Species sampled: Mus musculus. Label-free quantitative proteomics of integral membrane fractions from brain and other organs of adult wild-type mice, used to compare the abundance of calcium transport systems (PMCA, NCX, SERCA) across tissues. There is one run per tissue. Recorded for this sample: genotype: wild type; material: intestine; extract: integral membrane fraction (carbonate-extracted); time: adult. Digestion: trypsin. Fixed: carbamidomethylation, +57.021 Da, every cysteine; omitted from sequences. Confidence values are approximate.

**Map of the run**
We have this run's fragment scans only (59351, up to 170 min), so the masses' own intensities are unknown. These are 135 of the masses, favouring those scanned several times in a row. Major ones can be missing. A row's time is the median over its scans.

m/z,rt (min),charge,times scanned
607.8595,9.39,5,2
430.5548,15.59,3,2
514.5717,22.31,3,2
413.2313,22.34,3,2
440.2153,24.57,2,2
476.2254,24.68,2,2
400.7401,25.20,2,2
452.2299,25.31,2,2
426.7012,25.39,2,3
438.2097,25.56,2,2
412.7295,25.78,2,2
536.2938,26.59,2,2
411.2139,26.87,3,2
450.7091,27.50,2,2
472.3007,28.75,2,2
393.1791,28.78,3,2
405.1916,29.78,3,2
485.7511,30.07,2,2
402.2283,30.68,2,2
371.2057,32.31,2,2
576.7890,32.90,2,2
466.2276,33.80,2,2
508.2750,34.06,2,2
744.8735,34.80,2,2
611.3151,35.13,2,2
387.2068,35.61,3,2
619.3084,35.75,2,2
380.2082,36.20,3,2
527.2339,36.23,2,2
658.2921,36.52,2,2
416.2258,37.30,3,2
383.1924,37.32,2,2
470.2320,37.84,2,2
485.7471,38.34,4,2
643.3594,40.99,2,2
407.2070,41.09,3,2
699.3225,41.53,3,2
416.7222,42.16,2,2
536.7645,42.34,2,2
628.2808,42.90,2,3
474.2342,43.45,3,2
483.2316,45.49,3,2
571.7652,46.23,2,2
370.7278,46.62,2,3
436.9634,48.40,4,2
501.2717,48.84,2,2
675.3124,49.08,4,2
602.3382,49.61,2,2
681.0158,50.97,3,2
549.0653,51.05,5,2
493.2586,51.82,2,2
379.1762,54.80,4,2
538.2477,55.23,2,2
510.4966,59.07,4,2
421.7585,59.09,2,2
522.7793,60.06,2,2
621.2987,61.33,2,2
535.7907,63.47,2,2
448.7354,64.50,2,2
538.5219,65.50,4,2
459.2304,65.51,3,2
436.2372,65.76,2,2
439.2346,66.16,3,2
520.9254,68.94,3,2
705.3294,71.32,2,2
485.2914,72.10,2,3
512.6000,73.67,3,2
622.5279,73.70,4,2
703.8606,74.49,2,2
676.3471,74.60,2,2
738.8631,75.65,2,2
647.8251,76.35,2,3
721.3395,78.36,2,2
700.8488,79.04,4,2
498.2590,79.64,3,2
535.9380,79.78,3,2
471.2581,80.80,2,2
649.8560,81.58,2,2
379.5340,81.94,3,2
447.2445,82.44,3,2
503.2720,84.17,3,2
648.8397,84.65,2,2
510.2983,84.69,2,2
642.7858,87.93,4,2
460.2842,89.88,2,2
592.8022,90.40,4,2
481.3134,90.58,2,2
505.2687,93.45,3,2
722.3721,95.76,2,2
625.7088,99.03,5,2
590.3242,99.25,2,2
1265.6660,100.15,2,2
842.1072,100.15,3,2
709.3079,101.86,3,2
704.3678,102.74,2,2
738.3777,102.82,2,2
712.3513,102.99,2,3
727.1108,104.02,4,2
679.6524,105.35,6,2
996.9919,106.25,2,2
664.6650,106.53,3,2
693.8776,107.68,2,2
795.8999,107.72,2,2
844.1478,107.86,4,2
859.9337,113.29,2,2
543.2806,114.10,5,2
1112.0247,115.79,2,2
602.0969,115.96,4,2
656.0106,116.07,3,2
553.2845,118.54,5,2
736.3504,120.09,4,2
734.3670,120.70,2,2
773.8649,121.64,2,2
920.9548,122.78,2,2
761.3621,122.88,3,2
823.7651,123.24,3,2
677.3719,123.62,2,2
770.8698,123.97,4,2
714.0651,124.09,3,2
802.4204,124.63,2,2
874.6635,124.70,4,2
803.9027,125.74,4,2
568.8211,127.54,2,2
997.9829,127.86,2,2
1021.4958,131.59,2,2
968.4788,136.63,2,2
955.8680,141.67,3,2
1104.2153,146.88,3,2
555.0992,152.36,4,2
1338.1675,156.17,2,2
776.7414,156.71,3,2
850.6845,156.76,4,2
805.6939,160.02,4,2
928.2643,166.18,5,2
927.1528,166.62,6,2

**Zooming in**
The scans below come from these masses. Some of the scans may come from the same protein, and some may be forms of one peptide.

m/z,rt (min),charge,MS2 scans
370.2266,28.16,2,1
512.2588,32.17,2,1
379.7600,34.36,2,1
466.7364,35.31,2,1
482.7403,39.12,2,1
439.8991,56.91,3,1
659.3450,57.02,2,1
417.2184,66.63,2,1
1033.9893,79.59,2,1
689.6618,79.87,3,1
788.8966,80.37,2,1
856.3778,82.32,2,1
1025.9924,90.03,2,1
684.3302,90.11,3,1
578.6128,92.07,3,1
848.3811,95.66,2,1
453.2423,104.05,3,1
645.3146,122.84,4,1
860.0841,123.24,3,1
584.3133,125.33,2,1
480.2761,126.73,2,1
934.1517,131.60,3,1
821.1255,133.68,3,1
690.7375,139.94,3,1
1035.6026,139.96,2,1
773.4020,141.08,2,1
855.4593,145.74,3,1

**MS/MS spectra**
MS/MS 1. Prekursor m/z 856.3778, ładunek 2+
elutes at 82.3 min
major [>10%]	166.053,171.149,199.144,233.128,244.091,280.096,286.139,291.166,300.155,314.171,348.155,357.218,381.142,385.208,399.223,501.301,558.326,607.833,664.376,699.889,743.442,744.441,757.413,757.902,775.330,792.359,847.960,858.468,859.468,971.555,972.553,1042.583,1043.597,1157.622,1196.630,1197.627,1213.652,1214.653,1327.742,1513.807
First choice: ENPYSSLEPVSQTNM[+15.9949] - 90%
Fragment ions: {"y1": 166.05, "y2": 280.10, "y3": 381.14, "y7": 792.36, "b2": 244.09, "y7-17": 775.33}

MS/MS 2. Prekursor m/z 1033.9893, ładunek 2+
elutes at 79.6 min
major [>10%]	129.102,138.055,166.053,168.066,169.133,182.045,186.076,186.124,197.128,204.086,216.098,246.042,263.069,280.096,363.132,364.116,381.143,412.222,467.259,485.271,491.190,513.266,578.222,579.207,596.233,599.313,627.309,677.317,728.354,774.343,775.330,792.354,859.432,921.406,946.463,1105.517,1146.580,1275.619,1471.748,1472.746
Compared with scan 1, the neutral mass is about 355.22 Da heavier. Recurring here: scan 1's y1, y2, y3 and y7. Shifted by that mass: scan 1's b2 to 599.31 (b6 here).
First choice: GIGKENPYSSLEPVSQTNM[+15.9949] - 99%
Fragment ions: {"y1": 166.05, "y2": 280.10, "y3": 381.14, "y5": 596.23, "y7": 792.35, "y8": 921.41, "b5": 485.27, "b6": 599.31, "b8": 859.43, "b9": 946.46, "b11": 1146.58, "b12": 1275.62, "b14": 1471.75, "y2-64": 216.10, "y2-17": 263.07, "y3-18": 363.13, "y3-17": 364.12, "y4-18": 491.19, "y5-18": 578.22, "y5-17": 579.21, "y7-64": 728.35, "y7-18": 774.34, "y7-17": 775.33, "b5-18": 467.26, "internal-PV-28": 169.13, "internal-GK": 186.12, "internal-PV": 197.13, "internal-PVSQT": 513.27, "internal-PVSQTN": 627.31, "internal-PYSSLE": 677.32, "b14 isotope": 1472.75}

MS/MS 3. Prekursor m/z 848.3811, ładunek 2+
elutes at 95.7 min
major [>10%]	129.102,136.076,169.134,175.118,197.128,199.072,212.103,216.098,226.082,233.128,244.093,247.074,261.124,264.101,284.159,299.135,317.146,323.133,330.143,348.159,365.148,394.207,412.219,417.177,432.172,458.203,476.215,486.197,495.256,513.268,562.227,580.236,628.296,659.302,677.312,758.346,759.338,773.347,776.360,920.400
Against scan 1, this peptide measures about 15.99 Da lighter. Shared peaks include that scan's b2. Shifted by that mass: that scan's y2 to 264.10, y3 to 365.15, y7 to 776.36.
First choice: ENPYSSLEPVSQTNM - 90%
Fragment ions: {"y2": 264.10, "y3": 365.15, "y5": 580.24, "y7": 776.36, "b2": 244.09, "b8": 920.40, "y2-17": 247.07, "y5-18": 562.23, "y7-18": 758.35, "y7-17": 759.34, "b2-18": 226.08, "b3-18": 323.13, "b4-18": 486.20, "b7-18": 773.35, "a2": 216.10, "internal-PV-28": 169.13, "internal-PV": 197.13, "internal-NP": 212.10, "internal-PY-28": 233.13, "internal-PY": 261.12, "internal-PVS": 284.16, "internal-SQT-18": 299.14, "internal-SQT": 317.15, "internal-PVSQ": 412.22, "internal-PVSQT": 513.27, "internal-PYSSLE": 677.31, "Y immonium": 136.08}

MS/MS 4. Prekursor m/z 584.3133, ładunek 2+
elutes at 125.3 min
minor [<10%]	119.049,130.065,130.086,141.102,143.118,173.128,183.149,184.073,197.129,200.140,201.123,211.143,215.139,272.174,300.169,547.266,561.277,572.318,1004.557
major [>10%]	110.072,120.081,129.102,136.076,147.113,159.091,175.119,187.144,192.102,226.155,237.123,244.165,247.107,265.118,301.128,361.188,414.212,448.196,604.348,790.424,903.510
First choice: YTIWNFVPK - 99%
Fragment ions: {"y1": 147.11, "y2": 244.17, "y5": 604.35, "y6": 790.42, "y7": 903.51, "y8": 1004.56, "b2": 265.12, "y1-18": 129.10, "y1-17": 130.09, "y2-18": 226.16, "b2-18": 247.11, "a2": 237.12, "internal-TI-28": 187.14, "internal-VP": 197.13, "internal-TI": 215.14, "internal-IW-28": 272.17, "internal-IW": 300.17, "internal-WN": 301.13, "internal-NFV": 361.19, "internal-IWN": 414.21, "internal-WNF": 448.20, "internal-WNFV": 547.27, "internal-IWNF": 561.28, "F immonium": 120.08, "Y immonium": 136.08, "W immonium": 159.09}

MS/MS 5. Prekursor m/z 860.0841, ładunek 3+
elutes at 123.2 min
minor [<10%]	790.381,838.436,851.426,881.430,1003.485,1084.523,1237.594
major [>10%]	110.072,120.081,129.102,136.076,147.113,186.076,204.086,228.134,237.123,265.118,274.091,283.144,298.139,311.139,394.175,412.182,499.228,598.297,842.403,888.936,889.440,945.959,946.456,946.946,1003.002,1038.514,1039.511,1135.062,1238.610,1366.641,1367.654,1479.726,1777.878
First choice: FYTYINPAEIEAQFDEDEKKK - 90%
Fragment ions: {"y1": 147.11, "y8": 1038.51, "y10": 1237.59, "y11": 1366.64, "y12": 1479.73, "y15^2": 888.94, "y16^2": 945.96, "b2": 311.14, "b3": 412.18, "y1-18": 129.10, "b3-18": 394.18, "b7-18": 881.43, "a2": 283.14, "internal-IN": 228.13, "internal-YT-28": 237.12, "internal-YT": 265.12, "internal-PAE": 298.14, "F immonium": 120.08, "Y immonium": 136.08, "y8 isotope": 1039.51, "y11 isotope": 1367.65}

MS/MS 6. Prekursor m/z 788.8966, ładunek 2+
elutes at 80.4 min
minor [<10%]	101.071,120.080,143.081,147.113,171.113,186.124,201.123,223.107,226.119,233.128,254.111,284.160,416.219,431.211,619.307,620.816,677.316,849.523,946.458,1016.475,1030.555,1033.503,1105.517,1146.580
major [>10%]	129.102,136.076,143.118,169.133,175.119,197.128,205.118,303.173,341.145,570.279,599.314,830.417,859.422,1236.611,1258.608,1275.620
Compared with scan 2, this peptide measures about 490.19 Da lighter. The peaks in common include that scan's b6, b8, b9, b11 and b12. Moved by the same mass: scan 2's y8 to 431.21 (y4 here).
First choice: GIGKENPYSSLEPVS - 99%
Fragment ions: {"y2": 205.12, "y4": 431.21, "b2": 171.11, "b6": 599.31, "b8": 859.42, "b9": 946.46, "b10": 1033.50, "b11": 1146.58, "b12": 1275.62, "y3-18": 284.16, "b10-17": 1016.48, "b12-17": 1258.61, "a2": 143.12, "internal-ENP": 341.15, "internal-PYSSLE": 677.32, "Y immonium": 136.08}

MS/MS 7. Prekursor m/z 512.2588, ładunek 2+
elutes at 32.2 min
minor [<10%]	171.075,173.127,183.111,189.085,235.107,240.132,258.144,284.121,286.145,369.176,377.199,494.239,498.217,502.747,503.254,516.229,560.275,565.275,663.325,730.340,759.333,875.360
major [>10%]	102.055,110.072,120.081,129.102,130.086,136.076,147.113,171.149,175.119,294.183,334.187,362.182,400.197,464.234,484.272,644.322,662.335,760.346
First choice: [-17.0265]-QLHPTSTEK - 99%
Fragment ions: {"y1": 147.11, "y3": 377.20, "y4": 464.23, "y5": 565.28, "y6": 662.34, "y7^2": 400.20, "b3": 362.18, "b5": 560.28, "y1-18": 129.10, "y1-17": 130.09, "y2-18": 258.14, "y6-18": 644.32, "b7-18": 730.34, "a3": 334.19, "parent-18^2": 503.25, "internal-TS-18": 171.08, "internal-TS": 189.09, "internal-PTSTE": 516.23, "E immonium": 102.06, "H immonium": 110.07}

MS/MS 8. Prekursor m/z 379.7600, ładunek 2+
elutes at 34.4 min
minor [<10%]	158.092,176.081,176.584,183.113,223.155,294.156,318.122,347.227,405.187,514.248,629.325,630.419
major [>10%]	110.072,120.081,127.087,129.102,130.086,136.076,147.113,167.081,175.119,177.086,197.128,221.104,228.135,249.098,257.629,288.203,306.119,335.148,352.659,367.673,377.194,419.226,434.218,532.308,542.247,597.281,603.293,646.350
First choice: KTLVGLK - 90%
Fragment ions: {"y1": 147.11, "y6": 630.42, "y1-18": 129.10, "y1-17": 130.09}

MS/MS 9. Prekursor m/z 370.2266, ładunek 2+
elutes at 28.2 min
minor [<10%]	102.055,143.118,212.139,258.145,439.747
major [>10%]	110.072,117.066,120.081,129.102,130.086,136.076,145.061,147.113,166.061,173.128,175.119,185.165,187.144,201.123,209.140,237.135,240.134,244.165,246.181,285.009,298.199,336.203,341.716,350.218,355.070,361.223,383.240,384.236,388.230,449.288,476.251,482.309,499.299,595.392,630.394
First choice: GSLVHVK - 99%
Fragment ions: {"y1": 147.11, "y2": 246.18, "y3": 383.24, "y4": 482.31, "y5": 595.39, "y5^2": 298.20, "y6^2": 341.72, "b2": 145.06, "b3": 258.15, "y1-18": 129.10, "y1-17": 130.09, "b3-18": 240.13, "a2": 117.07, "parent-18^2": 361.22, "internal-SL-28": 173.13, "internal-SL": 201.12, "internal-VH-28": 209.14, "internal-VH": 237.14, "internal-VHV": 336.20, "internal-LVH": 350.22, "internal-LVHV": 449.29, "H immonium": 110.07}

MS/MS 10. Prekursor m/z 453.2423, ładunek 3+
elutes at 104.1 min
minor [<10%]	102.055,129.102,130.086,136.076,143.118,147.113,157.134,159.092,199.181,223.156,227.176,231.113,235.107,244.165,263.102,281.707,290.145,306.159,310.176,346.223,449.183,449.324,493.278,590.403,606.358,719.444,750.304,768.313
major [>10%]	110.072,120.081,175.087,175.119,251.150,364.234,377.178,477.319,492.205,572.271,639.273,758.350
First choice: LLHILEFDSDR - 99%
Fragment ions: {"y1": 175.12, "y2": 290.15, "y3": 377.18, "y4": 492.21, "y5": 639.27, "y6": 768.31, "b2": 227.18, "b3": 364.23, "b4": 477.32, "b5": 590.40, "b6": 719.44, "y6-18": 750.30, "b3-18": 346.22, "a2": 199.18, "a4": 449.32, "internal-LH-28": 223.16, "internal-FD-28": 235.11, "internal-LH": 251.15, "internal-FD": 263.10, "internal-HILE": 493.28, "E immonium": 102.06, "H immonium": 110.07, "F immonium": 120.08}

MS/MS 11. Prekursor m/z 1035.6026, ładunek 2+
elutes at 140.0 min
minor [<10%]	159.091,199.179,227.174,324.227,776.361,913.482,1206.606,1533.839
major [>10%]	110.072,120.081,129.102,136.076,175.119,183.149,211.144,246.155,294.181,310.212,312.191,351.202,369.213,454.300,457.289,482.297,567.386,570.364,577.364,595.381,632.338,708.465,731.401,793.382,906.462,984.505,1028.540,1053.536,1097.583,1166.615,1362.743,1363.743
First choice: ILPLTGIPVLFLPGNAGSYK - 90%
Fragment ions: {"y8": 793.38, "y9": 906.46, "y10": 1053.54, "y11": 1166.62, "y13": 1362.74, "b2": 227.17, "b3": 324.23, "b6": 595.38, "b7": 708.47, "y1-18": 129.10, "y8-17": 776.36, "b6-18": 577.36, "a2": 199.18, "a6": 567.39, "internal-LP-28": 183.15, "internal-LP": 211.14, "internal-PLT-18": 294.18, "internal-IPV": 310.21, "internal-PLT": 312.19, "internal-PLTG": 369.21, "internal-PLTGI": 482.30, "internal-PVLFL": 570.36, "F immonium": 120.08, "Y immonium": 136.08, "y13 isotope": 1363.74}

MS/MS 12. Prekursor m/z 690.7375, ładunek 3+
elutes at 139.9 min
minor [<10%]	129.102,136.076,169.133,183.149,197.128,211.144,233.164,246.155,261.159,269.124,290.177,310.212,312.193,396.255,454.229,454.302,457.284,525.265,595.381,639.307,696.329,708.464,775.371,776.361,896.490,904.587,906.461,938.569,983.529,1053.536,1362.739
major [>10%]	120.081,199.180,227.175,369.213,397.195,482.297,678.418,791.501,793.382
Same neutral mass as scan 11, at another charge and at about the same time. Shared peaks include scan 11's b2, b6, b7, y8, y9, y10 and y13.
First choice: ILPLTGIPVLFLPGNAGSYK - 99%
Fragment ions: {"y4": 454.23, "y5": 525.27, "y6": 639.31, "y7": 696.33, "y8": 793.38, "y8^2": 397.20, "y9": 906.46, "y10": 1053.54, "y13": 1362.74, "b2": 227.18, "b6": 595.38, "b7": 708.46, "b9": 904.59, "y1-18": 129.10, "y8-18": 775.37, "y8-17": 776.36, "a2": 199.18, "internal-PV-28": 169.13, "internal-LP-28": 183.15, "internal-PV": 197.13, "internal-LP": 211.14, "internal-LF-28": 233.16, "internal-LF": 261.16, "internal-PGN": 269.12, "internal-IPV": 310.21, "internal-PLT": 312.19, "internal-PLTG": 369.21, "internal-PVLF": 457.28, "internal-PLTGI": 482.30, "F immonium": 120.08, "Y immonium": 136.08}

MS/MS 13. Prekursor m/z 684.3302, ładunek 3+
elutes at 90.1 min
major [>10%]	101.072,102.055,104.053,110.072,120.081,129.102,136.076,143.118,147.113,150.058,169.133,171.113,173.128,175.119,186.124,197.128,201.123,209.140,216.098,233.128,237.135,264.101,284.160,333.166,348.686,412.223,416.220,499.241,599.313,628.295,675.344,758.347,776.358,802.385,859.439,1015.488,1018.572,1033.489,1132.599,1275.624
Against scan 2, the neutral mass is about 16.00 Da lighter. Shared peaks include that scan's b6, b8 and b12. Shifted by that mass: that scan's y1 to 150.06, y2 to 264.10, y7 to 776.36.
First choice: GIGKENPYSSLEPVSQTNM - 90%
Fragment ions: {"y1": 150.06, "y2": 264.10, "y7": 776.36, "b2": 171.11, "b6": 599.31, "b7^2": 348.69, "b8": 859.44, "b10": 1033.49, "b12": 1275.62, "y7-18": 758.35, "b10-18": 1015.49, "a2": 143.12, "internal-PVS": 284.16, "Q immonium": 101.07, "E immonium": 102.06, "M immonium": 104.05, "Y immonium": 136.08}

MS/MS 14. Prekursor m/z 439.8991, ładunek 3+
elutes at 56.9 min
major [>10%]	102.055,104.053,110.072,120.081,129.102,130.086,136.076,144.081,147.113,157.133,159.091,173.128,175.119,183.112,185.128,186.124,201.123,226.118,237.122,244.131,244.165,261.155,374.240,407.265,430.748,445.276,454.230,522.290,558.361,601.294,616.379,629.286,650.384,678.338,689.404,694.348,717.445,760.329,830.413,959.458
First choice: GKNEAEMLAINK - 99%
Fragment ions: {"y1": 147.11, "y2": 261.16, "y3": 374.24, "y4": 445.28, "y5": 558.36, "y6": 689.40, "b2": 186.12, "b6": 629.29, "b7": 760.33, "y1-18": 129.10, "y1-17": 130.09, "y2-17": 244.13, "a6": 601.29, "E immonium": 102.06, "M immonium": 104.05}

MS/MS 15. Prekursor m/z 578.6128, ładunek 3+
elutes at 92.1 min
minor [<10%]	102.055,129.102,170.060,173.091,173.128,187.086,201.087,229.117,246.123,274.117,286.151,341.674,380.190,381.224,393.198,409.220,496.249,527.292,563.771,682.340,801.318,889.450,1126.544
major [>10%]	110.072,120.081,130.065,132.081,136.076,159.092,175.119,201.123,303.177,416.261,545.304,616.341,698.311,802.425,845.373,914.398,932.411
First choice: ISAHSSDFSWAELQR - 99%
Fragment ions: {"y1": 175.12, "y2": 303.18, "y3": 416.26, "y4": 545.30, "y5": 616.34, "y6": 802.43, "y7": 889.45, "b2": 201.12, "b4": 409.22, "b5": 496.25, "b7": 698.31, "b8": 845.37, "b9": 932.41, "y2-17": 286.15, "y4-18": 527.29, "y6-17^2": 393.20, "b9-18": 914.40, "a2": 173.13, "a4": 381.22, "internal-AE-28": 173.09, "internal-AE": 201.09, "internal-SW-28": 246.12, "internal-SW": 274.12, "E immonium": 102.06, "H immonium": 110.07, "F immonium": 120.08, "W immonium": 159.09}

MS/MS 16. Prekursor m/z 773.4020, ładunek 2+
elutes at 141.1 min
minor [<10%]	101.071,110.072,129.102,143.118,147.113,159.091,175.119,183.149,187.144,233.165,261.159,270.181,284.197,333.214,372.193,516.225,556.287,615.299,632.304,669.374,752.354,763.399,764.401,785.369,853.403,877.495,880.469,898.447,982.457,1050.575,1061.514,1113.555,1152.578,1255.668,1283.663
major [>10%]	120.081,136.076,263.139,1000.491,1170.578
First choice: DTDIAVHTFLGIPF - 99%
Fragment ions: {"y2": 263.14, "b5": 516.23, "b6": 615.30, "b7": 752.35, "b8": 853.40, "b10": 1113.56, "b11": 1170.58, "b12": 1283.66, "b9-18": 982.46, "a12": 1255.67, "parent-18^2": 764.40, "internal-FL-28": 233.17, "internal-FL": 261.16, "internal-IAV": 284.20, "H immonium": 110.07, "F immonium": 120.08}

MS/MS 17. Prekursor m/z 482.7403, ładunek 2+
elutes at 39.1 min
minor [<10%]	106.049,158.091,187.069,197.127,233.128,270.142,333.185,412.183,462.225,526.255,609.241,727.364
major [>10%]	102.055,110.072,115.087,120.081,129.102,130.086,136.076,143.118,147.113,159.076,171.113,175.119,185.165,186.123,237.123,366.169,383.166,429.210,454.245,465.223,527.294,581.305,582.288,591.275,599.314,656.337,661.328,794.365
First choice: GIGKENPYS - 90%
Fragment ions: {"y1": 106.05, "y3": 366.17, "y5": 609.24, "y7": 794.37, "b2": 171.11, "b6": 599.31, "b6-18": 581.31, "b6-17": 582.29, "a2": 143.12, "internal-GK": 186.12, "internal-GKEN": 429.21, "E immonium": 102.06, "Y immonium": 136.08}

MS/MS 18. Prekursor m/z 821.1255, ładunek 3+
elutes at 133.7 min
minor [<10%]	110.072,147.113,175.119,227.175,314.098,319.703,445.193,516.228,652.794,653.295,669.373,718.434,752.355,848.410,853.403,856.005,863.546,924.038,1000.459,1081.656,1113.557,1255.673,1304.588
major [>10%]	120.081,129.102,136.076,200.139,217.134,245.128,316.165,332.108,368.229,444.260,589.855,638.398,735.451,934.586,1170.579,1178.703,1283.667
Against scan 16, this peptide measures about 915.57 Da heavier. Recurring here: that scan's b5, b7, b8, b10, b11 and b12. Moved by the same mass: scan 16's y2 to 1178.70 (y11 here).
First choice: DTDIAVHTFLGIPFAKPPVGPLR - 99%
Fragment ions: {"y1": 175.12, "y6": 638.40, "y6^2": 319.70, "y7": 735.45, "y7^2": 368.23, "y8": 863.55, "y9": 934.59, "y10": 1081.66, "y11": 1178.70, "y11^2": 589.86, "y17^2": 924.04, "b3": 332.11, "b4": 445.19, "b5": 516.23, "b7": 752.36, "b8": 853.40, "b10": 1113.56, "b11": 1170.58, "b12": 1283.67, "b3-18": 314.10, "a12": 1255.67, "internal-AK": 200.14, "internal-PF-28": 217.13, "internal-PF": 245.13, "internal-PFA": 316.17, "internal-PFAK": 444.26, "H immonium": 110.07, "F immonium": 120.08}

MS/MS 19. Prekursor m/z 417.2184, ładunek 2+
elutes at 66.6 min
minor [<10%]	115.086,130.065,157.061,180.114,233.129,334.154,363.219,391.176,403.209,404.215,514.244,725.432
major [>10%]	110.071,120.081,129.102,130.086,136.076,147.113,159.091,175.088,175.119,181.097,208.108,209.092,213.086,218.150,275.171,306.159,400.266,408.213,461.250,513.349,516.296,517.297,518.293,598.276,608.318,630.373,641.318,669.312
First choice: QPFWGAK - 99%
Fragment ions: {"y1": 147.11, "y2": 218.15, "y3": 275.17, "y4": 461.25, "y5": 608.32, "y1-18": 129.10, "y1-17": 130.09, "b2-18": 208.11, "b2-17": 209.09, "b5-18": 598.28, "b6-18": 669.31, "parent-18^2": 408.21, "internal-FW-28": 306.16, "internal-FW": 334.15, "internal-FWG": 391.18, "F immonium": 120.08, "W immonium": 159.09}

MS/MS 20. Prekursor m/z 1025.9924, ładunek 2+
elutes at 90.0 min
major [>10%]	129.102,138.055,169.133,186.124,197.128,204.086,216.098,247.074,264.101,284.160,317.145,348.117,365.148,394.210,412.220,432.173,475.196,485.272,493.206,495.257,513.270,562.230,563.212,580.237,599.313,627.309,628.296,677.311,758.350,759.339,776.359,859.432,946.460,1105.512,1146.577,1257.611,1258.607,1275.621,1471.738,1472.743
The same neutral mass as scan 13, at another charge and at about the same time. The peaks in common include scan 13's b6, b8, b12, y2 and y7.
First choice: GIGKENPYSSLEPVSQTNM - 99%
Fragment ions: {"y2": 264.10, "y3": 365.15, "y4": 493.21, "y5": 580.24, "y7": 776.36, "y10": 1105.51, "b5": 485.27, "b6": 599.31, "b8": 859.43, "b9": 946.46, "b11": 1146.58, "b12": 1275.62, "b14": 1471.74, "y2-17": 247.07, "y4-18": 475.20, "y5-18": 562.23, "y5-17": 563.21, "y7-18": 758.35, "y7-17": 759.34, "b12-18": 1257.61, "internal-PV-28": 169.13, "internal-GK": 186.12, "internal-PV": 197.13, "internal-SQ": 216.10, "internal-PVS": 284.16, "internal-SQT": 317.15, "internal-PVSQ": 412.22, "internal-PVSQTN": 627.31, "internal-PYSSLE": 677.31, "b12-18 isotope": 1258.61, "b14 isotope": 1472.74}

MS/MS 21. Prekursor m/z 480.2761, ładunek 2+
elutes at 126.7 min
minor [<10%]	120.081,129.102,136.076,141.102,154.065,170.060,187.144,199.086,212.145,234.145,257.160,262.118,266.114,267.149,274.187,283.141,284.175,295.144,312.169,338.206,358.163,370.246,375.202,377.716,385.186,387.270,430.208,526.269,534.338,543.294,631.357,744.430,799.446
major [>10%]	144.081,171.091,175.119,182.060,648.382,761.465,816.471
First choice: not identified

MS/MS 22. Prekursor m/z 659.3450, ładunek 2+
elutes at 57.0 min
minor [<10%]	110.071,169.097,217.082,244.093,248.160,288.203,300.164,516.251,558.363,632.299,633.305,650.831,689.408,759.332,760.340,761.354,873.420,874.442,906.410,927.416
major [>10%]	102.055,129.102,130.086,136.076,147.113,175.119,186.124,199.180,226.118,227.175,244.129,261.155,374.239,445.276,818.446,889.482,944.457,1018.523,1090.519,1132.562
The same neutral mass as scan 14, at another charge and at about the same time. Recurring here: scan 14's b2, b7, y1, y2, y3, y4, y5 and y6.
First choice: GKNEAEMLAINK - 99%
Fragment ions: {"y1": 147.11, "y2": 261.16, "y3": 374.24, "y4": 445.28, "y5": 558.36, "y6": 689.41, "y7": 818.45, "y8": 889.48, "y9": 1018.52, "y10": 1132.56, "b2": 186.12, "b3": 300.16, "b7": 760.34, "b8": 873.42, "b9": 944.46, "y1-18": 129.10, "y1-17": 130.09, "y2-17": 244.13, "b2-17": 169.10, "b9-17": 927.42, "parent-17^2": 650.83, "internal-NE": 244.09, "E immonium": 102.06}

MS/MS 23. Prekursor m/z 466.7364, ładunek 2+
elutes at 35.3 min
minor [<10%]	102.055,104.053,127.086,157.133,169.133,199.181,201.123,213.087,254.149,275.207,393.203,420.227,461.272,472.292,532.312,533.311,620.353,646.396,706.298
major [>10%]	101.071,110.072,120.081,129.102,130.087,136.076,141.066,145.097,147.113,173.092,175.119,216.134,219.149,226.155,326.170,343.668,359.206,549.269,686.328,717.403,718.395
First choice: FVHECIK - 99%
Fragment ions: {"y1": 147.11, "y3": 420.23, "y4": 549.27, "y5": 686.33, "y5^2": 343.67, "y6^2": 393.20, "y1-18": 129.10, "y1-17": 130.09, "a2": 219.15, "E immonium": 102.06, "H immonium": 110.07, "F immonium": 120.08}

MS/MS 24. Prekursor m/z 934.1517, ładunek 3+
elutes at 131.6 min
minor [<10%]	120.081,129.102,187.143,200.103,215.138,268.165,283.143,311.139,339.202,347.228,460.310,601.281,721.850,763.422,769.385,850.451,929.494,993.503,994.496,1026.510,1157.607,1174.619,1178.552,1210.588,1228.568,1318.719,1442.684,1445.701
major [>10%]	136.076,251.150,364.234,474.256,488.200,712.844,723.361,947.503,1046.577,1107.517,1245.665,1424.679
First choice: LHIPWSYEDSLTIAQVPSSTDISLK - 99%
Fragment ions: {"y3": 347.23, "y4": 460.31, "y7": 763.42, "y8": 850.45, "y9": 947.50, "y9^2": 474.26, "y10": 1046.58, "y11": 1174.62, "y12": 1245.67, "b2": 251.15, "b3": 364.23, "b8": 1026.51, "b10": 1228.57, "b12": 1442.68, "b12^2": 721.85, "y1-18": 129.10, "y9-18": 929.49, "y11-17": 1157.61, "y22-17^2": 1210.59, "b12-18": 1424.68, "b12-18^2": 712.84, "b13-18^2": 769.39, "internal-LT-28": 187.14, "internal-AQ": 200.10, "internal-LT": 215.14, "internal-PSSTD": 488.20, "internal-PSSTDI": 601.28, "Y immonium": 136.08}

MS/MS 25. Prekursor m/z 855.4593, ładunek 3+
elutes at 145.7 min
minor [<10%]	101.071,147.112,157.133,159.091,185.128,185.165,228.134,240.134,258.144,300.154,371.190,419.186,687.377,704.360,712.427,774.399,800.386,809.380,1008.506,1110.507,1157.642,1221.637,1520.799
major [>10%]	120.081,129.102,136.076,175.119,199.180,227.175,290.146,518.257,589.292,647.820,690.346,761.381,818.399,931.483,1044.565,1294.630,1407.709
First choice: LADAFQYIEKDLILLGATAVEDR - 99%
Fragment ions: {"y1": 175.12, "y2": 290.15, "y3": 419.19, "y5": 589.29, "y6": 690.35, "y7": 761.38, "y8": 818.40, "y9": 931.48, "y10": 1044.57, "y11": 1157.64, "b2": 185.13, "b3": 300.15, "b4": 371.19, "b5": 518.26, "b7": 809.38, "b11": 1294.63, "b11^2": 647.82, "b12": 1407.71, "b12^2": 704.36, "b13": 1520.80, "y8-18": 800.39, "a2": 157.13, "internal-LI-28": 199.18, "internal-LI": 227.18, "internal-EK-18": 240.13, "internal-EK": 258.14, "Q immonium": 101.07, "F immonium": 120.08, "Y immonium": 136.08}

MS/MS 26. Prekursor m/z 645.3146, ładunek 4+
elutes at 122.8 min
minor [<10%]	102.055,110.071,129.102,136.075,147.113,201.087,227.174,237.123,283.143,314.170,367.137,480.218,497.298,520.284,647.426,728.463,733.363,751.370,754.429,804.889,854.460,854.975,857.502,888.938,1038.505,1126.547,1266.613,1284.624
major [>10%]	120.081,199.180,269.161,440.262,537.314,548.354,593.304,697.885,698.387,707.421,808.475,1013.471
The same neutral mass as scan 5, in a different charge state and at about the same time. Shared peaks include that scan's y1, y8 and y15^2.
First choice: FYTYINPAEIEAQFDEDEKKK - 60%
Fragment ions: {"y1": 147.11, "y8": 1038.51, "y13^2": 804.89, "y15^2": 888.94, "y1-18": 129.10, "a2": 283.14, "E immonium": 102.06, "F immonium": 120.08, "Y immonium": 136.08}
Probably mixed in: DNHLLGTFDLTGIPPAPR, charge 3, m/z 645.34; its peaks: b3 367.14, y4 440.26, b4 480.22, y5 537.31, b5 593.30, y7 707.42, b7 751.37, b9 1013.47, b10 1126.55, b12 1284.62

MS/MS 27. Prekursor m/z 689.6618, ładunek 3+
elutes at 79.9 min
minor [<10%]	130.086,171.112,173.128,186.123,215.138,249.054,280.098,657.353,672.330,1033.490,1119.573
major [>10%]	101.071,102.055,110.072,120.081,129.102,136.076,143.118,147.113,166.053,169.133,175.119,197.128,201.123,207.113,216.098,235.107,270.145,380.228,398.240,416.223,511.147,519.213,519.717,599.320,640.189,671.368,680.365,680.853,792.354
Same neutral mass as scan 2, at another charge and at about the same time. Shared peaks include scan 2's b6, y1, y2 and y7.
First choice: GIGKENPYSSLEPVSQTNM[+15.9949] - 90%
Fragment ions: {"y1": 166.05, "y2": 280.10, "y7": 792.35, "b2": 171.11, "b6": 599.32, "b10": 1033.49, "y2-64": 216.10, "a2": 143.12, "Q immonium": 101.07, "E immonium": 102.06, "Y immonium": 136.08}

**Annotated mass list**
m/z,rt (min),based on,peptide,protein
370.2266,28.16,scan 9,GSLVHVK,Ces2e
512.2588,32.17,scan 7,[-17.0265]-QLHPTSTEK,Atp11b
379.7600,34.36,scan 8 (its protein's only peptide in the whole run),KTLVGLK,Zfp512b (rests on one peptide)
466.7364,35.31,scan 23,FVHECIK,Pgap1
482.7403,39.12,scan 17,GIGKENPYS,Slc15a1
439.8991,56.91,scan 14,GKNEAEMLAINK,Ces2e
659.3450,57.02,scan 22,GKNEAEMLAINK,Ces2e
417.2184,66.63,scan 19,QPFWGAK,Gdpd2
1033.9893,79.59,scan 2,GIGKENPYSSLEPVSQTNM[+15.9949],Slc15a1
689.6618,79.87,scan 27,GIGKENPYSSLEPVSQTNM[+15.9949],Slc15a1
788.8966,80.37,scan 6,GIGKENPYSSLEPVS,Slc15a1
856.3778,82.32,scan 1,ENPYSSLEPVSQTNM[+15.9949],Slc15a1
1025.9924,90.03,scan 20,GIGKENPYSSLEPVSQTNM,Slc15a1
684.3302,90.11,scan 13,GIGKENPYSSLEPVSQTNM,Slc15a1
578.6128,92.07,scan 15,ISAHSSDFSWAELQR,Gdpd2
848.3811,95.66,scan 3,ENPYSSLEPVSQTNM,Slc15a1
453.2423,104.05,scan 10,LLHILEFDSDR,Atp11b
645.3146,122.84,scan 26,FYTYINPAEIEAQFDEDEKKK (uncertain),"Slc15a1, if the peptide is right"
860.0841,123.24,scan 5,FYTYINPAEIEAQFDEDEKKK,Slc15a1
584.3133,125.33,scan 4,YTIWNFVPK,Atp11b
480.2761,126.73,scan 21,unlabelled,-
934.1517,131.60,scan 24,LHIPWSYEDSLTIAQVPSSTDISLK,Pgap1
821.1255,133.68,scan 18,DTDIAVHTFLGIPFAKPPVGPLR,Ces2e
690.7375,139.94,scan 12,ILPLTGIPVLFLPGNAGSYK,Pgap1
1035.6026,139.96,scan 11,ILPLTGIPVLFLPGNAGSYK,Pgap1
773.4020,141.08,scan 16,DTDIAVHTFLGIPF,Ces2e
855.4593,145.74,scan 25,LADAFQYIEKDLILLGATAVEDR,Atp11b

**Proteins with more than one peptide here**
- Scans 1, 2, 3, 5, 6, 13, 17, 20 and 27: 5 peptides of Solute carrier family 15 member 1 (Slc15a1, Q9JIP7). These scans cover residues 670-709 of its 709 residues. Scan 26 may belong here too.
- Scans 4, 7, 10 and 25: 4 peptides of Phospholipid-transporting ATPase IF (Atp11b, Q6DFW5). These scans cover residues 49-57, 565-575, 660-682 and 1095-1103 of its 1175 residues.
- Scans 9, 14, 16, 18 and 22: 4 peptides of Pyrethroid hydrolase Ces2e (Ces2e, Q8BK48). These scans cover residues 43-72 and 294-305 of its 559 residues.
- Scans 11, 12, 23 and 24: 3 peptides of GPI inositol-deacylase (Pgap1, Q3UUQ7). These scans cover residues 80-99, 146-152 and 526-550 of its 922 residues.
- Scans 15 and 19: 2 peptides of Glycerophosphoinositol inositolphosphodiesterase GDPD2 (Gdpd2, Q9ESM6). These scans cover residues 290-304 and 315-321 of its 539 residues.